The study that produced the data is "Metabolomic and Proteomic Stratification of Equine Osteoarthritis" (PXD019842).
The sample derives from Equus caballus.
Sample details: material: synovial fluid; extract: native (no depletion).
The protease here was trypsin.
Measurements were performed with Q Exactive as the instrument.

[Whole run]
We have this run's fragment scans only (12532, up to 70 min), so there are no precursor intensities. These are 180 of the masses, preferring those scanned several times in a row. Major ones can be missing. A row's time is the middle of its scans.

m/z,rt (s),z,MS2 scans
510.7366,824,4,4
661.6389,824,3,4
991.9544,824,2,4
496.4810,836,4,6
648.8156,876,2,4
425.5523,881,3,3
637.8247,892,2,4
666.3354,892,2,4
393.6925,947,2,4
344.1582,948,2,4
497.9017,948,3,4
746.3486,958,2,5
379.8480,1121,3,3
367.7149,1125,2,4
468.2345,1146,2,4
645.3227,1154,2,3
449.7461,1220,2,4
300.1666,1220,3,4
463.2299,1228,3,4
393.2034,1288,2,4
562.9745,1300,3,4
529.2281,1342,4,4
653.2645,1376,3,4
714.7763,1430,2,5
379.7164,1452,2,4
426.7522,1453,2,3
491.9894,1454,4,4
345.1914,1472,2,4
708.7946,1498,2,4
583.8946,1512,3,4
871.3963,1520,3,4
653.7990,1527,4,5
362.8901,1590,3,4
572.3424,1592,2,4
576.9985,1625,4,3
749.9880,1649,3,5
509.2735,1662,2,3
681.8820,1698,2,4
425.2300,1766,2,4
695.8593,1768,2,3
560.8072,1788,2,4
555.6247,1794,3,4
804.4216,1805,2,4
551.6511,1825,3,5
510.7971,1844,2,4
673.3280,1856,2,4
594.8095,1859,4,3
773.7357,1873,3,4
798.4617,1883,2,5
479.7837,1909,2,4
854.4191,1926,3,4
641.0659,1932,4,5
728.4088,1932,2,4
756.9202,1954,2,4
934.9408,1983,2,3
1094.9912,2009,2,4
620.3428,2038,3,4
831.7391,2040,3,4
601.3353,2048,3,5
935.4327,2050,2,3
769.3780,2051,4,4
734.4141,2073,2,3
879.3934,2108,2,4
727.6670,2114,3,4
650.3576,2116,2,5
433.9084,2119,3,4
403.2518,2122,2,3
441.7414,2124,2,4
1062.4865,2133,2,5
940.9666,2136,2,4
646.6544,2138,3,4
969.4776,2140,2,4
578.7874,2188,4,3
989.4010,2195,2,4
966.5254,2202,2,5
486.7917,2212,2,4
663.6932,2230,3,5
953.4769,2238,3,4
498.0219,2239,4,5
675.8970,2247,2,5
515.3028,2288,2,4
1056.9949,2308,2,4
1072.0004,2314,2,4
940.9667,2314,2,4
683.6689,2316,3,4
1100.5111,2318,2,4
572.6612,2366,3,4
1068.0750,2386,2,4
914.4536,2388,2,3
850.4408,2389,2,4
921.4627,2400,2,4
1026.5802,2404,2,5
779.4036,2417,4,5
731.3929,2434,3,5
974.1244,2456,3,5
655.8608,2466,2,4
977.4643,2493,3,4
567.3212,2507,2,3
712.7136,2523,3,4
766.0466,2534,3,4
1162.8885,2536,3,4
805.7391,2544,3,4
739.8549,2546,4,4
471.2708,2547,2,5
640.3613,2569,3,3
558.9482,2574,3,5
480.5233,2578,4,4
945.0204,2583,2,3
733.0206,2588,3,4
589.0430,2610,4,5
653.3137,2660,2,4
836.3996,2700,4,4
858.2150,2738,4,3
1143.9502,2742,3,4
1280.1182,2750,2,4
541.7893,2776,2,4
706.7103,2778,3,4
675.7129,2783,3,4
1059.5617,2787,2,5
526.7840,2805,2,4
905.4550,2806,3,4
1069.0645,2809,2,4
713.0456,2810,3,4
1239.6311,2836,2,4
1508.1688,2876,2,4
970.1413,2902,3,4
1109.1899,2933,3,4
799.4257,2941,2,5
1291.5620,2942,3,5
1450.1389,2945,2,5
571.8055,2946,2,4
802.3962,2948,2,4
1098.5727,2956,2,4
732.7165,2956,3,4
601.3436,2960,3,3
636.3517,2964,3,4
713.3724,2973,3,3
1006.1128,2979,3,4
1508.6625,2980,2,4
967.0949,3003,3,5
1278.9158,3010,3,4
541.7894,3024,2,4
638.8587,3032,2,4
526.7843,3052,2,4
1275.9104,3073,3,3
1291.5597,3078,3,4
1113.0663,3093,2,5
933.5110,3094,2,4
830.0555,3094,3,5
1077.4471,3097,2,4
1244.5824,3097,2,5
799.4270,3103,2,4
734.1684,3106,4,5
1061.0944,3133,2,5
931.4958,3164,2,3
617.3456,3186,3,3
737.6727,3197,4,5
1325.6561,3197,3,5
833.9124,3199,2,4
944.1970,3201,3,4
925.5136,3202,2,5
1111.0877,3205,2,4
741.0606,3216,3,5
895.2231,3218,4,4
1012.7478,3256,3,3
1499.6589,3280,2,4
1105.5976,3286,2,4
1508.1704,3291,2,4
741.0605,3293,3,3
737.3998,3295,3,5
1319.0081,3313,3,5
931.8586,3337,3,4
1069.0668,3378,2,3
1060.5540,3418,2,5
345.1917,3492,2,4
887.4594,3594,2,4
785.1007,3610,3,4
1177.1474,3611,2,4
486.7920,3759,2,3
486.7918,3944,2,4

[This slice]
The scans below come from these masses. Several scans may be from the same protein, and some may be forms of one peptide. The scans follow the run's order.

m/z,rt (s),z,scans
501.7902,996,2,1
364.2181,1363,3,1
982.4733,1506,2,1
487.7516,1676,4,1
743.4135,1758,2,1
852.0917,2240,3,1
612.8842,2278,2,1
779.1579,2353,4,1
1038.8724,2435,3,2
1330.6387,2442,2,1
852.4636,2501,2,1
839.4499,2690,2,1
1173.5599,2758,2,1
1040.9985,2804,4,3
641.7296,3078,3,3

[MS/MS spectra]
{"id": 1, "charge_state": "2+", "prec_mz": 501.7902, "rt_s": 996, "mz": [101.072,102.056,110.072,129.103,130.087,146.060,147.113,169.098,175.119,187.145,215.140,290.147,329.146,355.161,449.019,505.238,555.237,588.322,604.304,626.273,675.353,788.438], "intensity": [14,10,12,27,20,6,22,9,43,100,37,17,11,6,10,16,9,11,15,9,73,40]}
Sequences that fit:
1) TLLARSE(+57.02)R, 0.70
2) another sequence or form, 0.30
From: Zinc finger and SCAN domain containing 29 (ZSCAN29, F6SCD9), if the peptide is right
Peak labels: 175.119 y1, 675.353 y5, 788.438 y6, 215.140 b2, 187.145 a2

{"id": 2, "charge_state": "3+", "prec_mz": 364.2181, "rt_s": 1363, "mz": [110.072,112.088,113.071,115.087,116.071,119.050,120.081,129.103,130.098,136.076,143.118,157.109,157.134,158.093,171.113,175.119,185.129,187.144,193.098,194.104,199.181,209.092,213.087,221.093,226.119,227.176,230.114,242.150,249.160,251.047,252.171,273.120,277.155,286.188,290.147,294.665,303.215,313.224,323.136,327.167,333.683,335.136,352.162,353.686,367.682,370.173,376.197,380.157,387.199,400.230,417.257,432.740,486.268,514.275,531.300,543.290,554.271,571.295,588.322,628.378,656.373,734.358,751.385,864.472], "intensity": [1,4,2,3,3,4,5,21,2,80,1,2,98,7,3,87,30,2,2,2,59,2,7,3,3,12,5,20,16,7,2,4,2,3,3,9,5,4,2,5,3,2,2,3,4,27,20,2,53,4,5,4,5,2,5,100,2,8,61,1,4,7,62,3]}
Sequences that fit:
1) ILIYGNNKR, 0.99
From: Immmunoglobulin lambda light chain variable region (IGL, A0A0A1E6F7)
Peak labels: 175.119 y1, 303.215 y2, 417.257 y3, 531.300 y4, 588.322 y5, 294.665 y5 2+, 751.385 y6, 376.197 y6 2+, 864.472 y7, 432.740 y7 2+, 227.176 b2, 157.109 y1-H2O, 158.093 y1-NH3, 286.188 y2-NH3, 400.230 y3-NH3, 514.275 y4-NH3, 571.295 y5-NH3, 734.358 y6-NH3, 367.682 y6-NH3 2+, 656.373 b6-H2O, 199.181 a2, 193.098 internal YG-CO, 221.093 internal YG, 249.160 internal IY-CO, 277.155 internal IY, 335.136 internal YGN, 112.088 immonium R-NH3, 136.076 immonium Y

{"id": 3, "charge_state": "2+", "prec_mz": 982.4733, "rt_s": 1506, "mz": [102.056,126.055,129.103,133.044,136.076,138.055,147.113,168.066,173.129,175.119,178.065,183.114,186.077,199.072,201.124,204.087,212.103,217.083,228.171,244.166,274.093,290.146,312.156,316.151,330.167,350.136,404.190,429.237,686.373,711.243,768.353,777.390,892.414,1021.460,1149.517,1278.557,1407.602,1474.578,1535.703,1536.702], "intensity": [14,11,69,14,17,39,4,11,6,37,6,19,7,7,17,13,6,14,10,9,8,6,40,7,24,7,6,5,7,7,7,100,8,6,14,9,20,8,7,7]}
Sequences that fit:
1) ISEVKEEQEDPYLNDR, 0.99
From: Fibulin-1 (FBLN1, A0A3Q2GXX5)
Peak labels: 175.119 y1, 290.146 y2, 404.190 y3, 777.390 y6, 892.414 y7, 1021.460 y8, 1149.517 y9, 1278.557 y10, 1407.602 y11, 1535.703 y12, 768.353 y12 2+, 201.124 b2, 330.167 b3, 429.237 b4, 686.373 b6, 183.114 b2-H2O, 312.156 b3-H2O, 173.129 a2, 199.072 internal SE-H2O, 217.083 internal SE, 228.171 internal VK, 316.151 internal SEV, 102.056 immonium E, 136.076 immonium Y, 1536.702 y12 isotope

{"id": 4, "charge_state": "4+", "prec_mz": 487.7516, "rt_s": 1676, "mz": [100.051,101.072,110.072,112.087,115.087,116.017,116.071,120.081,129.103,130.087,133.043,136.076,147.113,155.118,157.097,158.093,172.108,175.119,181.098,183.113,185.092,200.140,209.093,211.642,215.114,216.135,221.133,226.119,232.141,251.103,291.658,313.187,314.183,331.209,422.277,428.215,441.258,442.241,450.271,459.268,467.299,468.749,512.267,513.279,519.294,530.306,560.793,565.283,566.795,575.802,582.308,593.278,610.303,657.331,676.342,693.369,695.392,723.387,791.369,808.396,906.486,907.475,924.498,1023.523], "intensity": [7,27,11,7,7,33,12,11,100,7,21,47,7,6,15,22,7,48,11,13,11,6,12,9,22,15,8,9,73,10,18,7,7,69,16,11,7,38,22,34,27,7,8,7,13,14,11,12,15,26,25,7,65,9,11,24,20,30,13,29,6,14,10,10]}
Sequences that fit:
1) KDHRDNLEFFLSNVGR picked at isotope +1, 0.20
2) KDHRDNLEFFLSN(+0.98)VGR, 0.20
3) KDHRDN(+0.98)LEFFLSNVGR, 0.05
4) another sequence or form, 0.55
The extra dalton could be deamidation or an isotope peak.
From: Fatty acid synthase (FASN, F7DDN1), if the peptide is right
Peak labels for the first candidate: 175.119 y1, 232.141 y2, 331.209 y3, 158.093 y1-NH3, 215.114 y2-NH3, 314.183 y3-NH3, 582.308 y10-H2O 2+, 226.119 b2-H2O, 216.135 a2, 110.072 immonium H, 112.087 immonium R-NH3, 120.081 immonium F

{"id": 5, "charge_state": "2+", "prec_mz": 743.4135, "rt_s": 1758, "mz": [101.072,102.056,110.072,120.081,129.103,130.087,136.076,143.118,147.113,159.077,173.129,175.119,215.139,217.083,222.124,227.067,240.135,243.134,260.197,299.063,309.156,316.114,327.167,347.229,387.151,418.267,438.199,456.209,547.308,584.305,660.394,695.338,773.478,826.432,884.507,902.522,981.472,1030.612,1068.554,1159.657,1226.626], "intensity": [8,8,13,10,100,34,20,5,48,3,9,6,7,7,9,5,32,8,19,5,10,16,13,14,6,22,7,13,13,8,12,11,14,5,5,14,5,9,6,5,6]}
Sequences that fit:
1) (-17.03)-QKSEKELLEASLK, 0.99
From: Carboxylic ester hydrolase (LOC100050685, A0A9L0SFT5)
Peak labels: 147.113 y1, 260.197 y2, 347.229 y3, 418.267 y4, 547.308 y5, 660.394 y6, 773.478 y7, 902.522 y8, 1030.612 y9, 1159.657 y10, 240.135 b2, 327.167 b3, 456.209 b4, 584.305 b5, 826.432 b7, 1068.554 b9, 1226.626 b11, 129.103 y1-H2O, 130.087 y1-NH3, 884.507 y8-H2O, 222.124 b2-H2O, 309.156 b3-H2O, 438.199 b4-H2O, 695.338 b6-H2O, 159.077 internal AS, 215.139 internal EL-CO, 217.083 internal SE, 243.134 internal EL, 101.072 immonium Q, 102.056 immonium E

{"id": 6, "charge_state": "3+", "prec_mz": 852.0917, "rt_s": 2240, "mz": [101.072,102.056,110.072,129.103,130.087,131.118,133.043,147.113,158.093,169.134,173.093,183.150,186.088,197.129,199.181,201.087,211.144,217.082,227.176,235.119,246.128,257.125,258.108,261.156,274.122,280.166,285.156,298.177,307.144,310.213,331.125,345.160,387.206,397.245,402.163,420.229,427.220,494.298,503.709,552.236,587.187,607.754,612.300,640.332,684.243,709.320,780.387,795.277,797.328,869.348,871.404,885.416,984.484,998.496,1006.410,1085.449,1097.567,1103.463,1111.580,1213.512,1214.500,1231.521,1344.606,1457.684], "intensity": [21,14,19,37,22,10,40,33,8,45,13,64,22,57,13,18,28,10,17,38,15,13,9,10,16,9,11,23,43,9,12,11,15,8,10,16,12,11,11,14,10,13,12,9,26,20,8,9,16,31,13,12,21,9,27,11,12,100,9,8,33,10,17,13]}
Sequences that fit:
1) VPLSENAC(+57.02)LLLIQPHC(+57.02)SSDLC(+57.02)K, 0.99
From: Angiotensinogen (AGT, F6W4R2)
Peak labels: 147.113 y1, 307.144 y2, 420.229 y3, 709.320 y6, 869.348 y7, 1006.410 y8, 503.709 y8 2+, 1103.463 y9, 552.236 y9 2+, 1231.521 y10, 1344.606 y11, 1457.684 y12, 197.129 b2, 310.213 b3, 397.245 b4, 640.332 b6, 871.404 b8, 984.484 b9, 1097.567 b10, 129.103 y1-H2O, 130.087 y1-NH3, 1085.449 y9-H2O, 1213.512 y10-H2O, 1214.500 y10-NH3, 607.754 y10-NH3 2+, 169.134 a2, 158.093 internal NA-CO, 183.150 internal PL-CO, 186.088 internal NA, 199.181 internal LL-CO, 211.144 internal PL, 217.082 internal SE, 227.176 internal LL, 235.119 internal PH, 246.128 internal C(+57.02)L-CO, 274.122 internal C(+57.02)L, 280.166 internal PLS-H2O, 298.177 internal PLS, 331.125 internal SEN, 345.160 internal AC(+57.02)L, 387.206 internal C(+57.02)LL, 402.163 internal SENA, 427.220 internal PLSE, 612.300 internal PLSENA, 684.243 internal PHC(+57.02)SSD, 101.072 immonium Q, 102.056 immonium E, 110.072 immonium H, 133.043 immonium C(cam)

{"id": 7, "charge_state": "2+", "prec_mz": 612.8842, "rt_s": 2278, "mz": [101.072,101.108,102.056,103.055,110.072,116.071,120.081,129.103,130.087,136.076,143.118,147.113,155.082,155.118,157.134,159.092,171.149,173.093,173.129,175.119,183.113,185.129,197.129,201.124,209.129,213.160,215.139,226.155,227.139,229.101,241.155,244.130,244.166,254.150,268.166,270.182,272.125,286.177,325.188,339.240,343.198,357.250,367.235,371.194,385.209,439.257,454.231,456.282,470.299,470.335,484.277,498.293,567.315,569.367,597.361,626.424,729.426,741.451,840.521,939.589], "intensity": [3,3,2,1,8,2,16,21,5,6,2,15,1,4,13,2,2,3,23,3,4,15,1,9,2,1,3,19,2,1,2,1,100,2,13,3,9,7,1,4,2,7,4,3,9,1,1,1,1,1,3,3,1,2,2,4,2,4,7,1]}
Sequences that fit:
1) LATVVDGVLLPK, 0.99
From: Carboxylic ester hydrolase (LOC100050685, A0A9L0SFT5)
Peak labels: 147.113 y1, 244.166 y2, 357.250 y3, 470.335 y4, 626.424 y6, 741.451 y7, 840.521 y8, 939.589 y9, 470.299 y9 2+, 185.129 b2, 286.177 b3, 129.103 y1-H2O, 130.087 y1-NH3, 226.155 y2-H2O, 227.139 y2-NH3, 339.240 y3-H2O, 268.166 b3-H2O, 367.235 b4-H2O, 157.134 a2, 155.082 internal AT-H2O, 173.093 internal AT, 173.129 internal TV-CO, 183.113 internal TV-H2O, 201.124 internal TV, 213.160 internal VL, 270.182 internal GVL, 272.125 internal VDG, 371.194 internal VVDG, 385.209 internal DGVL, 101.108 immonium K

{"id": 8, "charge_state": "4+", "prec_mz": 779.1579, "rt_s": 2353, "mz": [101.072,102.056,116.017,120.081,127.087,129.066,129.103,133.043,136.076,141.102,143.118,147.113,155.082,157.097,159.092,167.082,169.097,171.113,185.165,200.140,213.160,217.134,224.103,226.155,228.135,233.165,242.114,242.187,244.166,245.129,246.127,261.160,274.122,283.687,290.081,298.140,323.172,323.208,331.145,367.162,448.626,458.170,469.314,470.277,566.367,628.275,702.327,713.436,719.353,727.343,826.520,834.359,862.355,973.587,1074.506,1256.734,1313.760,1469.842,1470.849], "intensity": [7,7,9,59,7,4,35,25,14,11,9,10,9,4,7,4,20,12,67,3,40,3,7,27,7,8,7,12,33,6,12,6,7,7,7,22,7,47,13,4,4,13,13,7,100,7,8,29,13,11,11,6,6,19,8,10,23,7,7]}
Sequences that fit:
1) IVIKEC(+57.02)NGC(+57.02)PAEC(+57.02)LGVGPSVFIFPPKPK, 0.90
From: Immunoglobulin heavy constant mu (IGHM, A0A5F5PLA4)
Peak labels: 147.113 y1, 244.166 y2, 469.314 y4, 566.367 y5, 283.687 y5 2+, 713.436 y6, 826.520 y7, 973.587 y8, 1256.734 y11, 1313.760 y12, 1469.842 y14, 213.160 b2, 1074.506 b9, 129.103 y1-H2O, 226.155 y2-H2O, 185.165 a2, 127.087 internal GP-CO, 141.102 internal PA-CO, 143.118 internal LG-CO, 155.082 internal GP, 157.097 internal GV, 169.097 internal PA, 171.113 internal LG, 217.134 internal FP-CO, 224.103 internal GPS-H2O, 233.165 internal FI-CO, 242.114 internal GPS, 242.187 internal IK, 245.129 internal FP, 246.127 internal C(+57.02)L-CO, 261.160 internal FI, 274.122 internal C(+57.02)L, 290.081 internal EC(+57.02), 298.140 internal PAE, 323.208 internal PPK, 331.145 internal C(+57.02)LG, 458.170 internal C(+57.02)PAE, 470.277 internal FPPK, 628.275 internal PAEC(+57.02)LG, 102.056 immonium E, 120.081 immonium F, 133.043 immonium C(cam), 1470.849 y14 isotope

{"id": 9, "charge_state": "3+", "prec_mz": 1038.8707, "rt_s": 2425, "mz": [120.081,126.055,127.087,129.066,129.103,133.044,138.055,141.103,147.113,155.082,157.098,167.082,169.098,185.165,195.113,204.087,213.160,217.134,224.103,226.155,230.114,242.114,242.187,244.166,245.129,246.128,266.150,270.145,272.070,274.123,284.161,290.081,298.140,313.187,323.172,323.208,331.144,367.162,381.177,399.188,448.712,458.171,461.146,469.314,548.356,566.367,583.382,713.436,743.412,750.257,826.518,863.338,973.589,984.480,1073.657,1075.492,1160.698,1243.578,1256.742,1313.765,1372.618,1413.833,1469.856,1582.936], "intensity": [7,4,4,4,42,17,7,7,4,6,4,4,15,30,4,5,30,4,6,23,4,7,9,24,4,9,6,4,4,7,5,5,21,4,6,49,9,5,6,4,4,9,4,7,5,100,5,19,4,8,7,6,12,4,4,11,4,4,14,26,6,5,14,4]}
Compared with scan 8, the neutral mass is about 0.99 Da heavier. Shared peaks include that scan's y4, y5, y6, y7, y8, y11, y12 and y14. Moved by the same mass: scan 8's b9 to 1075.492.
Sequences that fit:
1) IVIKEC(+57.02)N(+0.98)GC(+57.02)PAEC(+57.02)LGVGPSVFIFPPKPK, 0.95
From: Immunoglobulin heavy constant mu (IGHM, A0A5F5PLA4)
Peak labels: 147.113 y1, 244.166 y2, 469.314 y4, 566.367 y5, 713.436 y6, 826.518 y7, 973.589 y8, 1256.742 y11, 1313.765 y12, 1469.856 y14, 1582.936 y15, 213.160 b2, 583.382 b5, 743.412 b6, 1075.492 b9, 1243.578 b11, 1372.618 b12, 129.103 y1-H2O, 226.155 y2-H2O, 185.165 a2, 127.087 internal GP-CO, 141.103 internal PA-CO, 155.082 internal GP, 157.098 internal GV, 169.098 internal PA, 195.113 internal PP, 217.134 internal FP-CO, 224.103 internal GPS-H2O, 242.114 internal GPS, 242.187 internal IK, 245.129 internal FP, 246.128 internal C(+57.02)L-CO, 266.150 internal PSV-H2O, 272.070 internal EC(+57.02)-H2O, 274.123 internal C(+57.02)L, 284.161 internal PSV, 290.081 internal EC(+57.02), 298.140 internal PAE, 323.208 internal PPK, 331.144 internal C(+57.02)LG, 458.171 internal C(+57.02)PAE, 120.081 immonium F, 133.044 immonium C(cam)

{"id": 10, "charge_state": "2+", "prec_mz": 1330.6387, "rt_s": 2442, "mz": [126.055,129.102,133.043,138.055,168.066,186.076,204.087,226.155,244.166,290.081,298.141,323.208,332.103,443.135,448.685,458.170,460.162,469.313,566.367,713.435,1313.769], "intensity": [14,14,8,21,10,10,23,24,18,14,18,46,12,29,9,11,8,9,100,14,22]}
Compared with scan 8, the neutral mass is about 453.34 Da lighter. Shared peaks include scan 8's y2, y4, y5, y6 and y12.
Sequences that fit:
1) EC(+57.02)NGC(+57.02)PAEC(+57.02)LGVGPSVFIFPPKPK, 0.90
From: Immunoglobulin heavy constant mu (IGHM, A0A5F5PLA4)
Peak labels: 244.166 y2, 469.313 y4, 566.367 y5, 713.435 y6, 1313.769 y12, 290.081 b2, 129.102 y1-H2O, 226.155 y2-H2O, 443.135 b4-H2O, 298.141 internal PAE, 323.208 internal PPK, 332.103 internal C(+57.02)NG, 458.170 internal C(+57.02)PAE, 133.043 immonium C(cam)

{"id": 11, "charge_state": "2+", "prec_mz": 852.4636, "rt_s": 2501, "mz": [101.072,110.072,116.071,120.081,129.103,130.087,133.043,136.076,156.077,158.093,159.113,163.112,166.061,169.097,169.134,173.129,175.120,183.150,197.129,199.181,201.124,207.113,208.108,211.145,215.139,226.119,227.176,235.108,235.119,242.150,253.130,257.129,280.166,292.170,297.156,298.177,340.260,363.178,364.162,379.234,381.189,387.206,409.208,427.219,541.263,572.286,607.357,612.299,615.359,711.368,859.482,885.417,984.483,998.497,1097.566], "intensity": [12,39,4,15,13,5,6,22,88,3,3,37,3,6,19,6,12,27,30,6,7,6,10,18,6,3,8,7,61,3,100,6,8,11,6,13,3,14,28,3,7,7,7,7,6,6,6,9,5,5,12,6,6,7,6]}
Relative to scan 6, the neutral mass is about 850.34 Da lighter. Recurring here: scan 6's b2, b9 and b10. Shifted by that mass: that scan's y9 to 253.130 (y2 here), y10 to 381.189 (y3 here), y12 to 607.357 (y5 here).
Sequences that fit:
1) VPLSENAC(+57.02)LLLIQPH, 0.99
From: Angiotensinogen (AGT, F6W4R2)
Peak labels: 156.077 y1, 253.130 y2, 381.189 y3, 607.357 y5, 197.129 b2, 711.368 b7, 984.483 b9, 1097.566 b10, 235.119 y2-H2O, 363.178 y3-H2O, 364.162 y3-NH3, 379.234 b4-H2O, 169.134 a2, 173.129 internal LS-CO, 183.150 internal PL-CO, 199.181 internal LL-CO, 201.124 internal LS, 211.145 internal PL, 226.119 internal QP, 227.176 internal LL, 242.150 internal IQ, 280.166 internal PLS-H2O, 298.177 internal PLS, 340.260 internal LLL, 387.206 internal C(+57.02)LL, 427.219 internal PLSE, 541.263 internal PLSEN, 612.299 internal PLSENA, 101.072 immonium Q, 110.072 immonium H, 133.043 immonium C(cam)

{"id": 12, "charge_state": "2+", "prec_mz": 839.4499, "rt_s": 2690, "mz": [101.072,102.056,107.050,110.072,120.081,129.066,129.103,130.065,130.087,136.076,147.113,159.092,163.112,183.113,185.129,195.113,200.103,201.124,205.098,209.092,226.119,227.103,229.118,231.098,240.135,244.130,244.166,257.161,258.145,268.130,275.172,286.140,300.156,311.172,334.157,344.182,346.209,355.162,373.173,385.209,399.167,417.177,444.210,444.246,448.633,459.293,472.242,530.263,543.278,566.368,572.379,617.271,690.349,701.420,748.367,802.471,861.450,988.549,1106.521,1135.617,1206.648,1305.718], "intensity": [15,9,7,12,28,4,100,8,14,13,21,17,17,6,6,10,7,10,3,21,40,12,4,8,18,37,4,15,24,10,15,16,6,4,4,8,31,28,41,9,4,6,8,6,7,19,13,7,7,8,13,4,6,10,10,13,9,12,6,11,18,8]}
Sequences that fit:
1) DKEVAFWTELLAQK, 0.99
From: Carboxylic ester hydrolase (LOC100050685, A0A9L0SFT5)
Peak labels: 147.113 y1, 275.172 y2, 346.209 y3, 459.293 y4, 572.379 y5, 701.420 y6, 802.471 y7, 988.549 y8, 1135.617 y9, 1206.648 y10, 1305.718 y11, 244.130 b2, 373.173 b3, 472.242 b4, 543.278 b5, 690.349 b6, 1106.521 b9, 129.103 y1-H2O, 130.087 y1-NH3, 257.161 y2-H2O, 258.145 y2-NH3, 226.119 b2-H2O, 227.103 b2-NH3, 355.162 b3-H2O, 444.246 a4, 185.129 internal LA, 200.103 internal AQ, 201.124 internal EV-CO, 229.118 internal EV, 231.098 internal TE, 300.156 internal EVA, 334.157 internal FW, 344.182 internal TEL, 399.167 internal WTE-H2O, 417.177 internal WTE, 530.263 internal WTEL, 101.072 immonium Q, 102.056 immonium E, 120.081 immonium F, 159.092 immonium W

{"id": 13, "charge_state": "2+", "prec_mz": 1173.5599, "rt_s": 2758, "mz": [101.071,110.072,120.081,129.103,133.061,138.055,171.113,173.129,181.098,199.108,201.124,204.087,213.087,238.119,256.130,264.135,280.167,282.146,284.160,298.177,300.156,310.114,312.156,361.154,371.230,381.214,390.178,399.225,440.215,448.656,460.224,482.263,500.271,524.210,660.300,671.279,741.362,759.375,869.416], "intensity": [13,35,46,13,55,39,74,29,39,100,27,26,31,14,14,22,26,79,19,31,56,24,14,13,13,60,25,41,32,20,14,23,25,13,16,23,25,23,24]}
Sequences that fit:
1) TPTVTC(+57.02)VVVDVGHDFPDVQFN, 0.90
From: Immunoglobulin heavy constant mu (IGHM, A0A5F5PLA4)
Peak labels: 133.061 y1, 199.108 b2, 300.156 b3, 399.225 b4, 500.271 b5, 660.300 b6, 759.375 b7, 390.178 y3-H2O, 181.098 b2-H2O, 282.146 b3-H2O, 381.214 b4-H2O, 482.263 b5-H2O, 741.362 b7-H2O, 171.113 a2, 371.230 a4, 173.129 internal TV-CO, 201.124 internal TV, 213.087 internal PD, 280.167 internal PTV-H2O, 298.177 internal PTV, 310.114 internal GHD, 312.156 internal PDV, 361.154 internal VTC(+57.02), 440.215 internal PDVQ, 460.224 internal VTC(+57.02)V, 101.071 immonium Q, 110.072 immonium H, 120.081 immonium F

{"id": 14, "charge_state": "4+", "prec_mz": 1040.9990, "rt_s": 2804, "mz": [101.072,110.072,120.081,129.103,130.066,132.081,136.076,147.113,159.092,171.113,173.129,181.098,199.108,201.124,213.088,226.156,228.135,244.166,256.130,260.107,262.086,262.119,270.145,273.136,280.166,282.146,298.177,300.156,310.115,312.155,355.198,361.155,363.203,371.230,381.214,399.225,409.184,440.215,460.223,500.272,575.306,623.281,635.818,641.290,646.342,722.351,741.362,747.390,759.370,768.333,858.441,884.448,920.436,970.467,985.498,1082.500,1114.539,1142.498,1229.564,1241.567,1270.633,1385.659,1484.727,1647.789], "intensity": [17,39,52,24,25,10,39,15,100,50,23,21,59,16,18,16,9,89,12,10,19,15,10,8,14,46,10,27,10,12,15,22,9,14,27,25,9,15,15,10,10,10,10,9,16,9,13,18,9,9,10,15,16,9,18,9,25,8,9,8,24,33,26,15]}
Against scan 13, the neutral mass is about 1814.86 Da heavier. Shared peaks include scan 13's b2, b3, b4, b5 and b7.
Sequences that fit:
1) TPTVTC(+57.02)VVVDVGHDFPDVQFNWYVDGVETHTATTEPK, 0.99
From: Immunoglobulin heavy constant mu (IGHM, A0A5F5PLA4)
Peak labels: 147.113 y1, 244.166 y2, 575.306 y5, 646.342 y6, 747.390 y7, 884.448 y8, 985.498 y9, 1114.539 y10, 1270.633 y12, 635.818 y12 2+, 1385.659 y13, 1484.727 y14, 1647.789 y15, 199.108 b2, 300.156 b3, 399.225 b4, 500.272 b5, 759.370 b7, 858.441 b8, 920.436 b17 2+, 129.103 y1-H2O, 226.156 y2-H2O, 355.198 y3-H2O, 181.098 b2-H2O, 282.146 b3-H2O, 381.214 b4-H2O, 741.362 b7-H2O, 171.113 a2, 371.230 a4, 173.129 internal TV-CO, 201.124 internal TV, 213.088 internal PD, 228.135 internal VQ, 260.107 internal C(+57.02)V, 262.086 internal TC(+57.02), 262.119 internal FN, 280.166 internal PTV-H2O, 298.177 internal PTV, 310.115 internal GHD, 312.155 internal PDV, 361.155 internal VTC(+57.02), 409.184 internal DVGH, 440.215 internal PDVQ, 460.223 internal VTC(+57.02)V, 101.072 immonium Q, 110.072 immonium H, 120.081 immonium F, 136.076 immonium Y, 159.092 immonium W

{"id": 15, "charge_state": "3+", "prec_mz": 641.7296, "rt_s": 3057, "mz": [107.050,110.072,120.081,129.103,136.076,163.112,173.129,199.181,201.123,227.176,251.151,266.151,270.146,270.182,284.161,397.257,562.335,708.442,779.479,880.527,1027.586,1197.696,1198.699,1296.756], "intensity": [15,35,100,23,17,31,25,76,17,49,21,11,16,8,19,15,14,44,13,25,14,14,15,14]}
Sequences that fit:
1) LLLSTVVGLFTAPTLHLK, 0.90
From: Angiotensinogen (AGT, F6W4R2)
Peak labels: 397.257 y3, 708.442 y6, 779.479 y7, 880.527 y8, 1027.586 y9, 1197.696 y11, 227.176 b2, 129.103 y1-H2O, 562.335 y10-NH3 2+, 199.181 a2, 173.129 internal LS-CO, 201.123 internal LS, 251.151 internal LH, 270.146 internal TAP, 270.182 internal VGL, 110.072 immonium H, 120.081 immonium F, 1198.699 y11 isotope

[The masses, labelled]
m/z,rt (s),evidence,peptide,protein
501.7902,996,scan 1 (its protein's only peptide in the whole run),TLLARSE(+57.02)R (uncertain),"ZSCAN29, if the peptide is right (rests on one peptide)"
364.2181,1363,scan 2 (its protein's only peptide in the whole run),ILIYGNNKR,IGL (rests on one peptide)
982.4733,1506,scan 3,ISEVKEEQEDPYLNDR,FBLN1
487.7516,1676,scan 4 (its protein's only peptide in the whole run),KDHRDNLEFFLSNVGR picked at isotope +1 (only a guess),"FASN, if the peptide is right (rests on one peptide)"
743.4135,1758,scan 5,(-17.03)-QKSEKELLEASLK,Carboxylic ester hydrolase (A0A9L0SFT5)
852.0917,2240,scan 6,VPLSENAC(+57.02)LLLIQPHC(+57.02)SSDLC(+57.02)K,AGT
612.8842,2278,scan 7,LATVVDGVLLPK,Carboxylic ester hydrolase (A0A9L0SFT5)
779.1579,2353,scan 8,IVIKEC(+57.02)NGC(+57.02)PAEC(+57.02)LGVGPSVFIFPPKPK,IGHM
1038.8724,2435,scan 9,IVIKEC(+57.02)N(+0.98)GC(+57.02)PAEC(+57.02)LGVGPSVFIFPPKPK,IGHM
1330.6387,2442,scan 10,EC(+57.02)NGC(+57.02)PAEC(+57.02)LGVGPSVFIFPPKPK,IGHM
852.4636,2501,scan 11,VPLSENAC(+57.02)LLLIQPH,AGT
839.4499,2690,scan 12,DKEVAFWTELLAQK,Carboxylic ester hydrolase (A0A9L0SFT5)
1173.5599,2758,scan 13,TPTVTC(+57.02)VVVDVGHDFPDVQFN,IGHM
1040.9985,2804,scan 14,TPTVTC(+57.02)VVVDVGHDFPDVQFNWYVDGVETHTATTEPK,IGHM
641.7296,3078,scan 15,LLLSTVVGLFTAPTLHLK,AGT

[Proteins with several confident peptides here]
- Scans 5, 7 and 12: 3 peptides of Carboxylic ester hydrolase (LOC100050685, A0A9L0SFT5). These scans cover residues 288-300, 306-317 and 527-540 of its 550 residues.
- Scans 6, 11 and 15: 3 peptides of Angiotensinogen (AGT, F6W4R2). These scans cover residues 218-235 and 350-371 of its 499 residues.
- Scans 8, 9, 10, 13 and 14: 4 peptides of Immunoglobulin heavy constant mu (IGHM, A0A5F5PLA4). These scans cover residues 228-255 and 263-299 of its 525 residues.